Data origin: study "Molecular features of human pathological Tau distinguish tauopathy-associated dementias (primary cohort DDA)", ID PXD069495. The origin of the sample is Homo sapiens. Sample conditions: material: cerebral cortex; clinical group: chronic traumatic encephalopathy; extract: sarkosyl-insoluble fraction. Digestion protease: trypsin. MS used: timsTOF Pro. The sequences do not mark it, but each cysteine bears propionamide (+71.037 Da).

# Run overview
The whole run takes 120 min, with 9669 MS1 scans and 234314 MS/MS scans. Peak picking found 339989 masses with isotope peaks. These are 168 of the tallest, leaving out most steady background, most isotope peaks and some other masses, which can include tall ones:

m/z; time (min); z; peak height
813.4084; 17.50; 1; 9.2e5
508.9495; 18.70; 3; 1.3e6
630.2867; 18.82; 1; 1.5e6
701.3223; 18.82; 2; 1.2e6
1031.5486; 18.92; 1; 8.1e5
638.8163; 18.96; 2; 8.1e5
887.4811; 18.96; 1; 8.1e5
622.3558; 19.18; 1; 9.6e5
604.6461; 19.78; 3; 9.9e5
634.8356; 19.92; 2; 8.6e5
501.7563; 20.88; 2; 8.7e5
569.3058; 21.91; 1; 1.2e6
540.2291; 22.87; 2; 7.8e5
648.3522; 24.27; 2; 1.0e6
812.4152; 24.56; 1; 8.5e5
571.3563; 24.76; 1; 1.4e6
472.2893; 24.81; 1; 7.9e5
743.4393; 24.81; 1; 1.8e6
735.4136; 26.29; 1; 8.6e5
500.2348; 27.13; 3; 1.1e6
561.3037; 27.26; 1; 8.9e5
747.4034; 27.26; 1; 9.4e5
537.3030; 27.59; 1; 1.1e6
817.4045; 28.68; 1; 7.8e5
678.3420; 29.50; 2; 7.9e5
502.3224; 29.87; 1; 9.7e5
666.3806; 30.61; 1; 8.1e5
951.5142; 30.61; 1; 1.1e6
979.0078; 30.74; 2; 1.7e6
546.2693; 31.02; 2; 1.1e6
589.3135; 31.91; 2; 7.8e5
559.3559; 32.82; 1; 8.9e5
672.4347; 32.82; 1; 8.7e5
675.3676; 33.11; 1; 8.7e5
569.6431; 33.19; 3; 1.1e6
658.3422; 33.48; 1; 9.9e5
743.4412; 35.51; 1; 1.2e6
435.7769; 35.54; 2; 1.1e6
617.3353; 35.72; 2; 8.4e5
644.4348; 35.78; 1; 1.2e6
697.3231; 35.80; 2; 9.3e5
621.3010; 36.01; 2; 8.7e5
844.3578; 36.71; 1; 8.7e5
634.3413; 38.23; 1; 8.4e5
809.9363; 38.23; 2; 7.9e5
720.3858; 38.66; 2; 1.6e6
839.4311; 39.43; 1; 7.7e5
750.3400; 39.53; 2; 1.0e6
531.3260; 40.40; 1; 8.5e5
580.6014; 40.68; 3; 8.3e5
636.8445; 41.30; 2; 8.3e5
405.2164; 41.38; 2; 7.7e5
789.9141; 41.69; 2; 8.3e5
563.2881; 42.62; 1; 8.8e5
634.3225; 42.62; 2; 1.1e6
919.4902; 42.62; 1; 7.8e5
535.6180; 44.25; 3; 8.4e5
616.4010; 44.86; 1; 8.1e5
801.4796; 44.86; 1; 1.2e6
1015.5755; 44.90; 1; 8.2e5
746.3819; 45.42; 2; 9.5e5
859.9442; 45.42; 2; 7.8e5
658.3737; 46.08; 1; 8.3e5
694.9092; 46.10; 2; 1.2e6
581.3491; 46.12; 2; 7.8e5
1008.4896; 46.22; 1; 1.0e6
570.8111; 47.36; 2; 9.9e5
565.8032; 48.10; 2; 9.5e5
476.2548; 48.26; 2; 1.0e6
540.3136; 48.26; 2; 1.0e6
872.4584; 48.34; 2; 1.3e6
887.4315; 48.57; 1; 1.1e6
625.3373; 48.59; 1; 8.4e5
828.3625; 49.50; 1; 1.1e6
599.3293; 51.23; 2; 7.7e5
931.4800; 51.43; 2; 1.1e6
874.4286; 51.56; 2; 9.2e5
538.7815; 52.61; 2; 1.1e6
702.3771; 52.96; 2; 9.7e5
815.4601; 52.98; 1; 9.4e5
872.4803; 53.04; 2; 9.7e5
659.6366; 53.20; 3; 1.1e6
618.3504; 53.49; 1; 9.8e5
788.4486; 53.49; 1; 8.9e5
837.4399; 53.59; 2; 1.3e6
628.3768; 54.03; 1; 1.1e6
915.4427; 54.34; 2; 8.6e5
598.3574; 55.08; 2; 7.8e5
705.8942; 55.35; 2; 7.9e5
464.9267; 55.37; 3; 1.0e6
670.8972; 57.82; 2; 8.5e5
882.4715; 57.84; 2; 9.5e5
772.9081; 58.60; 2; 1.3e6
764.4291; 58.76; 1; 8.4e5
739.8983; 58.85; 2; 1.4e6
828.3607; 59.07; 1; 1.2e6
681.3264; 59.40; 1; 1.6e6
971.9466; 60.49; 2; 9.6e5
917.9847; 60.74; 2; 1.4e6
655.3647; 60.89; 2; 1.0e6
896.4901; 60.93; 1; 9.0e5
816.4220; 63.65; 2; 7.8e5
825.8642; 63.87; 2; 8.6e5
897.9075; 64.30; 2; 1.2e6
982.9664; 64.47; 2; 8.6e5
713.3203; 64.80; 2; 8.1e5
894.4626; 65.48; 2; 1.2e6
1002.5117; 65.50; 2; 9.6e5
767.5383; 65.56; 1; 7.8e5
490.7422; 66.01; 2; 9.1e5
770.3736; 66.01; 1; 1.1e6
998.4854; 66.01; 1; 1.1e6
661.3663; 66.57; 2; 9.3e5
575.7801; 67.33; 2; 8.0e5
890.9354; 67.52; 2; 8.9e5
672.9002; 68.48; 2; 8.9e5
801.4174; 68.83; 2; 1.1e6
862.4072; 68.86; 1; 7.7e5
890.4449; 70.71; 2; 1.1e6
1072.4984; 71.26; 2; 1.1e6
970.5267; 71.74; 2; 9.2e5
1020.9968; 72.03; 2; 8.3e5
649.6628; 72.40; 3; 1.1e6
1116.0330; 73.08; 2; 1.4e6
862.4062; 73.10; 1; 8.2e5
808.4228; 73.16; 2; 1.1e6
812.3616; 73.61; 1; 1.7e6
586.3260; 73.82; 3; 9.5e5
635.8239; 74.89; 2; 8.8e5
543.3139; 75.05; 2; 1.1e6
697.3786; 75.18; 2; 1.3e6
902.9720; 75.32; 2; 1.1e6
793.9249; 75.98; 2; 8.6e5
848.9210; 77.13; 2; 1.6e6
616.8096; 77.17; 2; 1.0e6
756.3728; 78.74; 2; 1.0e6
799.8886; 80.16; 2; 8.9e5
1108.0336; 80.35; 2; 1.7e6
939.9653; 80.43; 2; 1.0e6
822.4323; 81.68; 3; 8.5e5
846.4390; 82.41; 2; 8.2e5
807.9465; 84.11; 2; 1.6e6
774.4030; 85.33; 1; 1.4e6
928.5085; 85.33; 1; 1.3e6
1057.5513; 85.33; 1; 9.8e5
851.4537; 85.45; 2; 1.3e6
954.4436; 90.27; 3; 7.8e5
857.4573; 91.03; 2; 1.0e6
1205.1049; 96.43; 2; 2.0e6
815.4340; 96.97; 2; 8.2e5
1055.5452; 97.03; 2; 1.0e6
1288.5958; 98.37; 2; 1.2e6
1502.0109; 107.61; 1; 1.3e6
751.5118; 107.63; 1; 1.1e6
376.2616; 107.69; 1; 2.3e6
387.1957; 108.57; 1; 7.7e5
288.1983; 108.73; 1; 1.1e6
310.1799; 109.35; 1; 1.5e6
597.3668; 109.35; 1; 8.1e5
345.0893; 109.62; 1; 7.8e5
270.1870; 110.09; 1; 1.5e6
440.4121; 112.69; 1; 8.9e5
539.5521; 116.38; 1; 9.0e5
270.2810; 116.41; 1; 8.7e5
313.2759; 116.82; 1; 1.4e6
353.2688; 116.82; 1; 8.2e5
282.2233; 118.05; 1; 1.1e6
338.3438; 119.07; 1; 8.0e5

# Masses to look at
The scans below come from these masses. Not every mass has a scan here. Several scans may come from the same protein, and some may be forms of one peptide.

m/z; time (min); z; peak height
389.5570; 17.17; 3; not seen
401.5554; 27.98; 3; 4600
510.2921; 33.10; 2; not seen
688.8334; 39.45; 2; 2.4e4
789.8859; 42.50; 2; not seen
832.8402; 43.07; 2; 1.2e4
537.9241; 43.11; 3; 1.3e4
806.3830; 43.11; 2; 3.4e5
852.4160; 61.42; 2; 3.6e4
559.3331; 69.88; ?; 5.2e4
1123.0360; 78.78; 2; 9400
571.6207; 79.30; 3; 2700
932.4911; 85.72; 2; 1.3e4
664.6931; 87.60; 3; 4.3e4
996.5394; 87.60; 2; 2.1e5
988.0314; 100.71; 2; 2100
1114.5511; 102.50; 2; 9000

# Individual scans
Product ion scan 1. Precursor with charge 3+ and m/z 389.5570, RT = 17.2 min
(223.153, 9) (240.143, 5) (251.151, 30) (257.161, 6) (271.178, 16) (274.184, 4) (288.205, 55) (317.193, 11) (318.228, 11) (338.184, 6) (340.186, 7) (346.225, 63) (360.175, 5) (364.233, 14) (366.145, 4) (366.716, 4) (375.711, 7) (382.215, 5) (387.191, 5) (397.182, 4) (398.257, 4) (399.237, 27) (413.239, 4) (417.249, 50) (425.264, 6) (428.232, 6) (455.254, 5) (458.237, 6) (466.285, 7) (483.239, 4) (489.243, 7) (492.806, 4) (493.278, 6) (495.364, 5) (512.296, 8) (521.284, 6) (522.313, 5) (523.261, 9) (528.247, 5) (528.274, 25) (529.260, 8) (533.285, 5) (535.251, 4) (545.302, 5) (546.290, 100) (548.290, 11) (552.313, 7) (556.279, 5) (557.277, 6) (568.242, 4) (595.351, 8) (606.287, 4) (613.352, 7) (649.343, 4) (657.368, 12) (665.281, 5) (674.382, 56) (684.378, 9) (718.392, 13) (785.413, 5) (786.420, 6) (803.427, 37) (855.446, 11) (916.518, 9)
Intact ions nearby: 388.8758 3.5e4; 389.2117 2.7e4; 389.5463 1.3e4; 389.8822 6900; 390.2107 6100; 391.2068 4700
Peak annotations: 288.205 -> y2; 417.249 -> y3; 546.290 -> y4; 674.382 -> y5; 803.427 -> y6; 916.518 -> y7; 251.151 -> b2; 364.233 -> b3; 493.278 -> b4; 375.711 -> b6++; 271.178 -> y2-NH3; 399.237 -> y3-H2O; 528.274 -> y4-H2O; 529.260 -> y4-NH3; 657.368 -> y5-NH3; 785.413 -> y6-H2O; 346.225 -> b3-H2O; 223.153 -> a2; 387.191 -> internal EKE
Call: HLLEKEEIR
Assignment confidence: very high, 99%

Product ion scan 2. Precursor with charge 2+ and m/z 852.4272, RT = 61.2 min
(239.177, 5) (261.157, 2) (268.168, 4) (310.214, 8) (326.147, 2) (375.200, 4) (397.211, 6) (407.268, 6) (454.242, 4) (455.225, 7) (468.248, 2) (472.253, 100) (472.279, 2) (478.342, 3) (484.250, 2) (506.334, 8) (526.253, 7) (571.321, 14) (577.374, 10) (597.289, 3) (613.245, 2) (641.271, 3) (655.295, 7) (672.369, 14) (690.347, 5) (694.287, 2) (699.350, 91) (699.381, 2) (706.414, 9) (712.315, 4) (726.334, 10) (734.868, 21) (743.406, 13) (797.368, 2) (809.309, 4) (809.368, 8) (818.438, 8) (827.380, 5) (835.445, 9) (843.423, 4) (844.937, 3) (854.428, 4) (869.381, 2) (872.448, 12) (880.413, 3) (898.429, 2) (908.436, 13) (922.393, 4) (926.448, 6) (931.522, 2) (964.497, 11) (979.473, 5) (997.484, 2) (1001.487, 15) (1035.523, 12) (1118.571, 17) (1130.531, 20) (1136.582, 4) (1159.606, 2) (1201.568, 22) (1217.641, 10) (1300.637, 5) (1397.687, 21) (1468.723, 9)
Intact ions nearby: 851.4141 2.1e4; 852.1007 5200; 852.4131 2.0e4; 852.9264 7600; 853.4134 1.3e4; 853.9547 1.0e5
Peak annotations: 818.438 -> y8; 931.522 -> y9; 1159.606 -> y11; 743.406 -> y7-H2O; 641.271 -> b5-H2O; 869.381 -> b7-NH3; 843.423 -> p-H2O++
Call: QECLNNIGDASSLIR
Assignment confidence: low, 60%

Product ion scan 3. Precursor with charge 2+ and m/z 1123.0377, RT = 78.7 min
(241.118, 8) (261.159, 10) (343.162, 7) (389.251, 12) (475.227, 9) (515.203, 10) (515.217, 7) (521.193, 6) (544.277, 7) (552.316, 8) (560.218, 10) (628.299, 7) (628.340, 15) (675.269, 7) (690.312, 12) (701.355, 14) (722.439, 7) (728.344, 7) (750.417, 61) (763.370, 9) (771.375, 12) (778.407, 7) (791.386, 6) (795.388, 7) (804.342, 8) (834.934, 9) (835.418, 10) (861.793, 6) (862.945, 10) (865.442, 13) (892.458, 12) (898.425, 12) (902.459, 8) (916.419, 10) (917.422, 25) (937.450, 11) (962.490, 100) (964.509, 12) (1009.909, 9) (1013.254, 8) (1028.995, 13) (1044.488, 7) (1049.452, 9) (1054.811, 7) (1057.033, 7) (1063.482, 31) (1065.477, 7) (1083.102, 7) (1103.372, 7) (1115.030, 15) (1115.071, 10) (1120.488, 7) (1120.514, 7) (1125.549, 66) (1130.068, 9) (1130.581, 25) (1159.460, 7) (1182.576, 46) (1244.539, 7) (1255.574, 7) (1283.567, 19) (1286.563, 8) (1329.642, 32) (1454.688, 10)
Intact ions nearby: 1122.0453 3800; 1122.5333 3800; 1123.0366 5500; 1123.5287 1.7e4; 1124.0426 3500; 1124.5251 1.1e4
Peak annotations: 389.251 -> y3; 552.316 -> y4; 750.417 -> y6; 865.442 -> y7; 962.490 -> y8; 1125.549 -> y9; 1182.576 -> y10; 1329.642 -> y11; 862.945 -> y15++; 1028.995 -> y18++; 521.193 -> b5; 675.269 -> b7; 916.419 -> b9; 1063.482 -> b10; 1120.514 -> b11; 1283.567 -> b12; 560.218 -> b6-H2O; 898.425 -> b9-H2O; 1255.574 -> a12; 261.159 -> internal LF
Call: TSCTGGPQLFGYPDPTYLTR
Assignment confidence: very high, 99%

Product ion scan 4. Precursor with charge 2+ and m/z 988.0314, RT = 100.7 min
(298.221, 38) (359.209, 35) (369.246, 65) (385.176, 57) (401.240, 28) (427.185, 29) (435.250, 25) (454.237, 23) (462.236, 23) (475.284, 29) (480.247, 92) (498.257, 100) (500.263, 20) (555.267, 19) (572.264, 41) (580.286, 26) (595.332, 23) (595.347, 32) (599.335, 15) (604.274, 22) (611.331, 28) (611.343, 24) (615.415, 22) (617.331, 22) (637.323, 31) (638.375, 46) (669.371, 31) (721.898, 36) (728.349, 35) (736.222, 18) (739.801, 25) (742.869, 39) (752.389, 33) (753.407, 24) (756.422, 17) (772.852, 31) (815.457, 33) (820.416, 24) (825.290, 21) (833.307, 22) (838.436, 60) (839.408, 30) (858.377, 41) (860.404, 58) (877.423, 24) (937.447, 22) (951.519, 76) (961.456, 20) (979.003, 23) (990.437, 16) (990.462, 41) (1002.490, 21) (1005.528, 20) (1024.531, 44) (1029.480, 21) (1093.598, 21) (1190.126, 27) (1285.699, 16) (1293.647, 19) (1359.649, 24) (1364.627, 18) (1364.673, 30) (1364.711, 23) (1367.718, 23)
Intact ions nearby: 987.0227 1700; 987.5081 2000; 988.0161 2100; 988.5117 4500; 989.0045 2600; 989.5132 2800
Peak annotations: 838.436 -> y7; 951.519 -> y8; 1364.711 -> y12; 385.176 -> b4; 498.257 -> b5; 611.343 -> b6; 1024.531 -> b10; 820.416 -> y7-H2O; 480.247 -> b5-H2O
Call: [Gln->pyro-Glu]-QATTIIADNIIFLSDQTK
Assignment confidence: high, 90%

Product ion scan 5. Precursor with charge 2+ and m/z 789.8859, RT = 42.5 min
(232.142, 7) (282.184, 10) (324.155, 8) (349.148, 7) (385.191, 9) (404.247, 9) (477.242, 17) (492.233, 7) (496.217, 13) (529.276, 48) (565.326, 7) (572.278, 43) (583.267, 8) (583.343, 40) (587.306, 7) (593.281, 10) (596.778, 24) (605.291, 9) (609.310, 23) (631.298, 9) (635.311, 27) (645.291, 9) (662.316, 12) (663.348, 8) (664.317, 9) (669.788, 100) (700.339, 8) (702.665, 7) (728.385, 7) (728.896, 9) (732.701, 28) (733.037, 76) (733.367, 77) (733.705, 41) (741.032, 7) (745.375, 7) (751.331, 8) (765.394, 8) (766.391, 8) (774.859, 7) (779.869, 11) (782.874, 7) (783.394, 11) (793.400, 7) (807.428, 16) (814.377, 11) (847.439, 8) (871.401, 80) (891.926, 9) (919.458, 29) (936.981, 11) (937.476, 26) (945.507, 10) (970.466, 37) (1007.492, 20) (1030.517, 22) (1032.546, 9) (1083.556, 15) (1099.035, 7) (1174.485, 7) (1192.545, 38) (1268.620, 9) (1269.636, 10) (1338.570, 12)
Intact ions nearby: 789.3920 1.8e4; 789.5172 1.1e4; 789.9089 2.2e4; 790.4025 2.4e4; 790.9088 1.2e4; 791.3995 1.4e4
Peak annotations: 232.142 -> y2; 572.278 -> y5; 700.339 -> y6; 814.377 -> y7; 871.401 -> y8; 970.466 -> y9; 1083.556 -> y10; 1268.620 -> y12; 496.217 -> b4; 609.310 -> b5; 765.394 -> b7; 1007.492 -> b9; 349.148 -> internal YGQ
Call: FYGQLVGNQPQN[Deamidated]GR
Assignment confidence: high, 90%

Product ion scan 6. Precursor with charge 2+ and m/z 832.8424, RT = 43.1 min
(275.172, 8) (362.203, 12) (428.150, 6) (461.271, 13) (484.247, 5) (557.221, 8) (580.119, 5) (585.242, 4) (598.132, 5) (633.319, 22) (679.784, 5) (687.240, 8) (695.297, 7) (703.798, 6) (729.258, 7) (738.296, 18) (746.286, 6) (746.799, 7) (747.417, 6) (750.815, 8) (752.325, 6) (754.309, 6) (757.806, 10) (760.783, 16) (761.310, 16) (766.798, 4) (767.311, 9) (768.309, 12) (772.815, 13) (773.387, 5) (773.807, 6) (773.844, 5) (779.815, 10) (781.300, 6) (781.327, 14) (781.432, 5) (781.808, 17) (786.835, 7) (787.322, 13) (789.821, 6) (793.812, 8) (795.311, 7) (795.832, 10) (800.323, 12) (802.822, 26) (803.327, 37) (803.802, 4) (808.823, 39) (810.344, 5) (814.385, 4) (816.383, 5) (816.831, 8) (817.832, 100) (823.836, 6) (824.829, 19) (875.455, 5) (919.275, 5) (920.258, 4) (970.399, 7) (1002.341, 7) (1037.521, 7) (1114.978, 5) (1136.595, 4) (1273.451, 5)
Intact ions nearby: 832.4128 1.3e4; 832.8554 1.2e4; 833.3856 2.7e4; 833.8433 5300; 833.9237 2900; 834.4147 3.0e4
Peak annotations: 275.172 -> y2; 362.203 -> y3; 461.271 -> y4; 633.319 -> y6; 1037.521 -> y9; 1136.595 -> y10; 919.275 -> b8; 823.836 -> p-H2O++
Call: SGDSEVYQLGDVSQK and an iron(III) ion in place of three protons (+52.911 Da), position not fixed by the fragments
Assignment confidence: low, 40%

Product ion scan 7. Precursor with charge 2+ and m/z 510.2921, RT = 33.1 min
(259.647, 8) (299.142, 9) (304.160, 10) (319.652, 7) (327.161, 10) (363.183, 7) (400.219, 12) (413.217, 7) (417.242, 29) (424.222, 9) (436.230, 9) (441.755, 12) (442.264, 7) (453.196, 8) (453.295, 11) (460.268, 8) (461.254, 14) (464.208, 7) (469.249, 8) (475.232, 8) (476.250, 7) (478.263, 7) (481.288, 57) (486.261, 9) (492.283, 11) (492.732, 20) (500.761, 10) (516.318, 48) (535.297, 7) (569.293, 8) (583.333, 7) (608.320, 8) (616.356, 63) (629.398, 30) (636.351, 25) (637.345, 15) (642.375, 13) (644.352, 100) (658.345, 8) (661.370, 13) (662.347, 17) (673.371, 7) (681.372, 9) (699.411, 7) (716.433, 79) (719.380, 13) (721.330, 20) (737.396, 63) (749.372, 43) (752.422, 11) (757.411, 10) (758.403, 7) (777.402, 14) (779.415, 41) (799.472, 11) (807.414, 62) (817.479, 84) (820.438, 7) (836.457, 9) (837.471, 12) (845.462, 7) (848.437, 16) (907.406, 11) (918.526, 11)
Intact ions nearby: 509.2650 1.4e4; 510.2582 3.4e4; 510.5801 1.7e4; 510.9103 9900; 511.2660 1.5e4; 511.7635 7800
Peak annotations: 304.160 -> y2; 417.242 -> y3; 516.318 -> y4; 629.398 -> y5; 817.479 -> y7; 918.526 -> y8; 716.433 -> b7; 845.462 -> b8; 400.219 -> y3-NH3; 699.411 -> y6-NH3; 799.472 -> y7-H2O; 486.261 -> b5-H2O
Call: TTTSLVLER
Assignment confidence: very high, 99%

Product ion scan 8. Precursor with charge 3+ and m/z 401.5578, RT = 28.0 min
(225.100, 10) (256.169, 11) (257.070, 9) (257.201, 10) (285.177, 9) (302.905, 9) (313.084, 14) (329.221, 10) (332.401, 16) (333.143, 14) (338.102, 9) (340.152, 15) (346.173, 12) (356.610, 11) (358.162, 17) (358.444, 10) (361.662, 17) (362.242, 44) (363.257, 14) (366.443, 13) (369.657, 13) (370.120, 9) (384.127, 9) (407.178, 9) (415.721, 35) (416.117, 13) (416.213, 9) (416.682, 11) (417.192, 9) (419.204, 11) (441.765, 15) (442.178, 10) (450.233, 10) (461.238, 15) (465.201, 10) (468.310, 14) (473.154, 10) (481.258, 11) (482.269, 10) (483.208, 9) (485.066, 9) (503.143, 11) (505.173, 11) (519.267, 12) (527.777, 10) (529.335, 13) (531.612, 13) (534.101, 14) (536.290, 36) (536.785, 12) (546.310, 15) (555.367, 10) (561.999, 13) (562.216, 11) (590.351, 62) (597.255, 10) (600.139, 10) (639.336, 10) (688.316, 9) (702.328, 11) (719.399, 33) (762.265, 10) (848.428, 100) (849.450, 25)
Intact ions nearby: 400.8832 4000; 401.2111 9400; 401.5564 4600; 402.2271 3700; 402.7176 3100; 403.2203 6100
Peak annotations: 362.242 -> y3; 590.351 -> y5; 719.399 -> y6; 848.428 -> y7; 481.258 -> y8++; 415.721 -> y7-H2O++; 416.213 -> y7-NH3++; 536.290 -> y9-H2O++; 536.785 -> y9-NH3++; 329.221 -> internal ISK; 340.152 -> internal EDI-H2O; 358.162 -> internal EDI
Call: IQLEEDISKK
Assignment confidence: very high, 98%

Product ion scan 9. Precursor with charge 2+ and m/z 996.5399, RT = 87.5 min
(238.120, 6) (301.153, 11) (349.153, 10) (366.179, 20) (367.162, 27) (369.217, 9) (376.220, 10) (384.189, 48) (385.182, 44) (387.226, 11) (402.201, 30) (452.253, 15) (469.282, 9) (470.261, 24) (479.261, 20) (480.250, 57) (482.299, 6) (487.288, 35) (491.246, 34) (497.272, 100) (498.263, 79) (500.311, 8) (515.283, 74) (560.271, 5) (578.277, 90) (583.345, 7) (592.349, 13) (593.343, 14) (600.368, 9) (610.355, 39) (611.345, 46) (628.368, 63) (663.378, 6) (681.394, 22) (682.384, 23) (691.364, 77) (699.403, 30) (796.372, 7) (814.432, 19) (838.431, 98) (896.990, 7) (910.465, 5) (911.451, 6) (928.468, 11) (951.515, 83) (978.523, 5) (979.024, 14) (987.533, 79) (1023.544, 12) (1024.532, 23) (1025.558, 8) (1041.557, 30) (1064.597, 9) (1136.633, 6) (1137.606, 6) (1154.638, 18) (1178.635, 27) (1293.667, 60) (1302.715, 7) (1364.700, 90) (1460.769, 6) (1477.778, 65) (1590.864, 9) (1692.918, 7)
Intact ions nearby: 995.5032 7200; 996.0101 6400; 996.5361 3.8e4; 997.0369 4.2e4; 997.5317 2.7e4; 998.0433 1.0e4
Compared with scan 4, this peptide measures about 17.02 Da heavier. Shared peaks include scan 4's y7, y8 and y12. Shifted by that mass: that scan's b4 to 402.201, b5 to 515.283, b6 to 628.368, b10 to 1041.557.
Peak annotations: 376.220 -> y3; 491.246 -> y4; 578.277 -> y5; 691.364 -> y6; 838.431 -> y7; 951.515 -> y8; 1064.597 -> y9; 1178.635 -> y10; 1293.667 -> y11; 1364.700 -> y12; 1477.778 -> y13; 1590.864 -> y14; 896.990 -> y16++; 301.153 -> b3; 402.201 -> b4; 515.283 -> b5; 628.368 -> b6; 699.403 -> b7; 814.432 -> b8; 928.468 -> b9; 1041.557 -> b10; 1154.638 -> b11; 560.271 -> y5-H2O; 1460.769 -> y13-NH3; 384.189 -> b4-H2O; 497.272 -> b5-H2O; 498.263 -> b5-NH3; 610.355 -> b6-H2O; 611.345 -> b6-NH3; 681.394 -> b7-H2O; 682.384 -> b7-NH3; 910.465 -> b9-H2O; 911.451 -> b9-NH3; 1023.544 -> b10-H2O; 1024.532 -> b10-NH3; 1136.633 -> b11-H2O; 1137.606 -> b11-NH3; 487.288 -> a5; 600.368 -> a6; 987.533 -> p-H2O++; 387.226 -> internal ATTI
Call: QATTIIADNIIFLSDQTK
Assignment confidence: very high, 99%

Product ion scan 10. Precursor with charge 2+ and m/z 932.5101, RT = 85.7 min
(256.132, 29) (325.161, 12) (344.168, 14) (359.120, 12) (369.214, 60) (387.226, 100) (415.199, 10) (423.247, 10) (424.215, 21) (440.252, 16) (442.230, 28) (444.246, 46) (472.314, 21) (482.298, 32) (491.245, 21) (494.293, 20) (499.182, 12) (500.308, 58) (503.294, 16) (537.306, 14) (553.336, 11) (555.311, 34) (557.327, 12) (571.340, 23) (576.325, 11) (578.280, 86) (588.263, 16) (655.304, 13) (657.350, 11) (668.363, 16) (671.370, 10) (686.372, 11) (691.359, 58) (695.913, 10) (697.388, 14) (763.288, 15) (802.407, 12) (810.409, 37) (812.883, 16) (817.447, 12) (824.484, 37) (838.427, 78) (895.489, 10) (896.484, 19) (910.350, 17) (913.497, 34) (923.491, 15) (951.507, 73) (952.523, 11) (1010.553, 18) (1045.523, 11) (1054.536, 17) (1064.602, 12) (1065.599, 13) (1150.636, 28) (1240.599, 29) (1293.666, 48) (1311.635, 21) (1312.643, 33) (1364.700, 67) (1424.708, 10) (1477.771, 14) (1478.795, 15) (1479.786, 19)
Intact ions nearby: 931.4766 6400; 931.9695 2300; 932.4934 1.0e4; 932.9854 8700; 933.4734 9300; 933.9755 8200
Against scan 9, the neutral mass is about 128.06 Da lighter. Shared peaks include that scan's y5, y6, y7, y8, y9, y11, y12 and y13. Moved by the same mass: scan 9's b5 to 387.226 (b4 here), b6 to 500.308 (b5 here), b7 to 571.340 (b6 here), b8 to 686.372 (b7 here), b10 to 913.497 (b9 here).
Peak annotations: 491.245 -> y4; 578.280 -> y5; 691.359 -> y6; 838.427 -> y7; 951.507 -> y8; 1064.602 -> y9; 1293.666 -> y11; 1364.700 -> y12; 1477.771 -> y13; 387.226 -> b4; 500.308 -> b5; 571.340 -> b6; 686.372 -> b7; 913.497 -> b9; 256.132 -> b3-H2O; 369.214 -> b4-H2O; 482.298 -> b5-H2O; 553.336 -> b6-H2O; 668.363 -> b7-H2O; 895.489 -> b9-H2O; 896.484 -> b9-NH3; 472.314 -> a5; 923.491 -> p-H2O++; 1065.599 -> y9 iso1
Call: ATTIIADNIIFLSDQTK
Assignment confidence: very high, 99%

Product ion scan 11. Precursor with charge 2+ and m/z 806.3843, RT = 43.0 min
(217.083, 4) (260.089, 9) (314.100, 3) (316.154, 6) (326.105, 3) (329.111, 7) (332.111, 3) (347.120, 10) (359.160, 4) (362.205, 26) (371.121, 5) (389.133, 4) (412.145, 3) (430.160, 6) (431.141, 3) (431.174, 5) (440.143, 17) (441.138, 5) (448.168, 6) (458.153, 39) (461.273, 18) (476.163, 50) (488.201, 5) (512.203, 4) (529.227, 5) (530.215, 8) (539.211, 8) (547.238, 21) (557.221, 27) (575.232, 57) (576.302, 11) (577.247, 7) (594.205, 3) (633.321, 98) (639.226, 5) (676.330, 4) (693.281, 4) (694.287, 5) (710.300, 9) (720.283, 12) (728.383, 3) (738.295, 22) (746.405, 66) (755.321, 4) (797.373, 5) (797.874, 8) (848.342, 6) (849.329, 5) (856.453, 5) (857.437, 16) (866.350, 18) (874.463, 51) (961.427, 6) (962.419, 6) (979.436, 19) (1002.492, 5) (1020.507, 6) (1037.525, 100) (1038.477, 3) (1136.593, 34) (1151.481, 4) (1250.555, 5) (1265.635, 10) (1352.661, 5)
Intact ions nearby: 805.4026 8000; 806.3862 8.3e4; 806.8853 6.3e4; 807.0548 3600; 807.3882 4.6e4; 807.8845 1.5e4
Peak annotations: 362.205 -> y3; 461.273 -> y4; 576.302 -> y5; 633.321 -> y6; 746.405 -> y7; 874.463 -> y8; 1037.525 -> y9; 1136.593 -> y10; 1265.635 -> y11; 1352.661 -> y12; 260.089 -> b3; 347.120 -> b4; 476.163 -> b5; 575.232 -> b6; 738.295 -> b7; 866.350 -> b8; 979.436 -> b9; 1151.481 -> b11; 1250.555 -> b12; 856.453 -> y8-H2O; 857.437 -> y8-NH3; 1020.507 -> y9-NH3; 329.111 -> b4-H2O; 458.153 -> b5-H2O; 557.221 -> b6-H2O; 720.283 -> b7-H2O; 848.342 -> b8-H2O; 849.329 -> b8-NH3; 961.427 -> b9-H2O; 962.419 -> b9-NH3; 448.168 -> a5; 547.238 -> a6; 710.300 -> a7; 797.373 -> p-H2O++; 797.874 -> p-NH3++; 217.083 -> internal SE; 314.100 -> internal DSE-H2O; 332.111 -> internal DSE; 389.133 -> internal GDSE; 431.174 -> internal DSEV
Call: SGDSEVYQLGDVSQK
Assignment confidence: very high, 99%

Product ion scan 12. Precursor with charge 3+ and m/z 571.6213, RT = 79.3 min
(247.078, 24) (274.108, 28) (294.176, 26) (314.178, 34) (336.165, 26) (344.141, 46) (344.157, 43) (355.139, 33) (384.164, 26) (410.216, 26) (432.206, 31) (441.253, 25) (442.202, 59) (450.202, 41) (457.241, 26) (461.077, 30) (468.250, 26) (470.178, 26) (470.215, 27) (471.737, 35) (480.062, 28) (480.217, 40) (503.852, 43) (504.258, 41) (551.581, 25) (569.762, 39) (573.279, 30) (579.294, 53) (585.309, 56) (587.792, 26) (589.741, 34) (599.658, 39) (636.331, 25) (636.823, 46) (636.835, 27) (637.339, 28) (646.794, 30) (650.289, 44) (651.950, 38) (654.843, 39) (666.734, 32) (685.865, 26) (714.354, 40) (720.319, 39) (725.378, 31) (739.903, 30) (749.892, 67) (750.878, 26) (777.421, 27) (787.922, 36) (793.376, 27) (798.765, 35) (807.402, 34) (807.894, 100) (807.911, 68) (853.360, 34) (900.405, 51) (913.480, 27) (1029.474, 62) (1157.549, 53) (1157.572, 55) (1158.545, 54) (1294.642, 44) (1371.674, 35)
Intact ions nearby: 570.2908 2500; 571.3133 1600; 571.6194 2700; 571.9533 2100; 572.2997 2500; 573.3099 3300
Peak annotations: 441.253 -> y3; 585.309 -> y5; 714.354 -> y6; 1029.474 -> y8; 1157.572 -> y9; 579.294 -> y9++; 749.892 -> y12++; 807.402 -> y13++; 636.823 -> b11++; 442.202 -> y7-NH3++
Call: VDEVIKEWEGSFFK
Assignment confidence: very high, 99%

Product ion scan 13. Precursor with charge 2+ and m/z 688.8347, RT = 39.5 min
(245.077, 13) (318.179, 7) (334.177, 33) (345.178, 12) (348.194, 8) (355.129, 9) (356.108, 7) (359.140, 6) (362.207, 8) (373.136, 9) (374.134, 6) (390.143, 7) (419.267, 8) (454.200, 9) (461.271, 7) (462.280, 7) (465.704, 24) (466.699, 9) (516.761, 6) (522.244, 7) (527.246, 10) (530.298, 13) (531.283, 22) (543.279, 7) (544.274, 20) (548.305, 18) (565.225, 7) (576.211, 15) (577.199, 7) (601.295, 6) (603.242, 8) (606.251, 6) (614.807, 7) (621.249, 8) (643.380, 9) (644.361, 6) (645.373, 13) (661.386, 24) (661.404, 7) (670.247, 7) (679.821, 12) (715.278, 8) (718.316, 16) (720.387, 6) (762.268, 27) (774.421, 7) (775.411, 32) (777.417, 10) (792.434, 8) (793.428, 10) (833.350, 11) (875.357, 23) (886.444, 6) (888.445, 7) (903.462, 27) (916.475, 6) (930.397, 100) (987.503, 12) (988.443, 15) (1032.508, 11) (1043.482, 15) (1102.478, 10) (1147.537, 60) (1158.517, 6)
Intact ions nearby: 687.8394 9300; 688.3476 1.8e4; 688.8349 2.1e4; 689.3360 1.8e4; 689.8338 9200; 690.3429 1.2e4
Peak annotations: 318.179 -> y3; 544.274 -> y5; 718.316 -> y6; 833.350 -> y7; 930.397 -> y8; 465.704 -> y8++; 1043.482 -> y9; 522.244 -> y9++; 334.177 -> b3; 527.246 -> y5-NH3; 679.821 -> p-H2O++; 348.194 -> internal AYL; 670.247 -> internal PDCPEG
Call: VAYLPDCPEGNK
Assignment confidence: very high, 99%

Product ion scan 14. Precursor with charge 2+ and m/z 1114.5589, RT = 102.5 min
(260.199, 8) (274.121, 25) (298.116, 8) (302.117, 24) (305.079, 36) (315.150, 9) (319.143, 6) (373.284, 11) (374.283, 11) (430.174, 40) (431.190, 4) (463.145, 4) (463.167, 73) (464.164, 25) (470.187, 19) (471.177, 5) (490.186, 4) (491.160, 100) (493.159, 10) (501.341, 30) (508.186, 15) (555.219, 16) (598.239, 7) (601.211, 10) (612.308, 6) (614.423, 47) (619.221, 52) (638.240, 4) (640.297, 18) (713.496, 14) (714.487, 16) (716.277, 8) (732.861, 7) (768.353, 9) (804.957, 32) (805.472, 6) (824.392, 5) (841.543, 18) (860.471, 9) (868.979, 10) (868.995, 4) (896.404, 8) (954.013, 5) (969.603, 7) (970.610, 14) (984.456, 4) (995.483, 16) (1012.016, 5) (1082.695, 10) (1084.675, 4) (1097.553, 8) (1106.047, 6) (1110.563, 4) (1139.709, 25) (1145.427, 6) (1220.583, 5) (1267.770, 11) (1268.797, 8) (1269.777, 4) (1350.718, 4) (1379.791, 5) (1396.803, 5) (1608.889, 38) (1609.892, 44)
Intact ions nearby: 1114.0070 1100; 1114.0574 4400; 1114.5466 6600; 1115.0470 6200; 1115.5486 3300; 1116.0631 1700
Peak annotations: 260.199 -> y2; 373.284 -> y3; 501.341 -> y4; 614.423 -> y5; 713.496 -> y6; 841.543 -> y7; 969.603 -> y8; 1082.695 -> y9; 1139.709 -> y10; 1267.770 -> y11; 1396.803 -> y12; 1608.889 -> y14; 804.957 -> y14++; 868.979 -> y15++; 1379.791 -> y12-NH3; 860.471 -> y15-NH3++; 464.164 -> a3; 1106.047 -> p-NH3++; 430.174 -> internal DWQ; 470.187 -> internal QPDE; 640.297 -> internal PDEQGL; 1609.892 -> y14 iso1
Call: [Carbamyl]-M[Oxidation]DWQPDEQGLQQVLQLLK
Assignment confidence: low, 50%
Other possibilities: [Carbamyl]-MDW[Oxidation]QPDEQGLQQVLQLLK - very low, 30%

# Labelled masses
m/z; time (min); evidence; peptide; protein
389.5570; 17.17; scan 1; HLLEKEEIR; KRT222 (or a close relative)
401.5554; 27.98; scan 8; IQLEEDISKK; KRT222 (or a close relative)
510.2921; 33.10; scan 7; TTTSLVLER; SSBP1
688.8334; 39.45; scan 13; VAYLPDCPEGNK; DTX3
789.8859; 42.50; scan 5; FYGQLVGNQPQN[Deamidated]GR; DTX3
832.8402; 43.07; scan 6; SGDSEVYQLGDVSQK, carrying an iron(III) ion in place of three protons (+52.911 Da) at an undetermined site (only a guess); SSBP1, if the peptide is right
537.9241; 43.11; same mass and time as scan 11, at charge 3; SGDSEVYQLGDVSQK; SSBP1
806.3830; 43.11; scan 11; SGDSEVYQLGDVSQK; SSBP1
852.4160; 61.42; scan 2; QECLNNIGDASSLIR (uncertain); TNPO2, if the peptide is right
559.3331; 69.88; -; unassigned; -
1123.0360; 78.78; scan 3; TSCTGGPQLFGYPDPTYLTR; DTX3
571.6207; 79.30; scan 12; VDEVIKEWEGSFFK; KRT222 (or a close relative)
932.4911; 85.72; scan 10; ATTIIADNIIFLSDQTK; SSBP1
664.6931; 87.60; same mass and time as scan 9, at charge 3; QATTIIADNIIFLSDQTK; SSBP1
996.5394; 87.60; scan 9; QATTIIADNIIFLSDQTK; SSBP1
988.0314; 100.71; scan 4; [Gln->pyro-Glu]-QATTIIADNIIFLSDQTK; SSBP1
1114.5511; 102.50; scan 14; [Carbamyl]-M[Oxidation]DWQPDEQGLQQVLQLLK (site uncertain); TNPO2

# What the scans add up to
- Scans 1, 8 and 12: 3 peptides of Keratin-like protein KRT222 (KRT222, Q8N1A0). These scans cover residues 31-40, 141-149 and 224-237 of its 295 residues.
- Scans 3, 5 and 13: 3 peptides of Probable E3 ubiquitin-protein ligase DTX3 (DTX3, Q8N9I9). These scans cover residues 205-218, 266-277 and 315-334 of its 347 residues.
- Scans 4, 7, 9, 10 and 11: 4 peptides of Single-stranded DNA-binding protein, mitochondrial (SSBP1, Q04837). These scans cover residues 20-28, 67-81 and 128-145 of its 148 residues. Scan 6 may belong here too.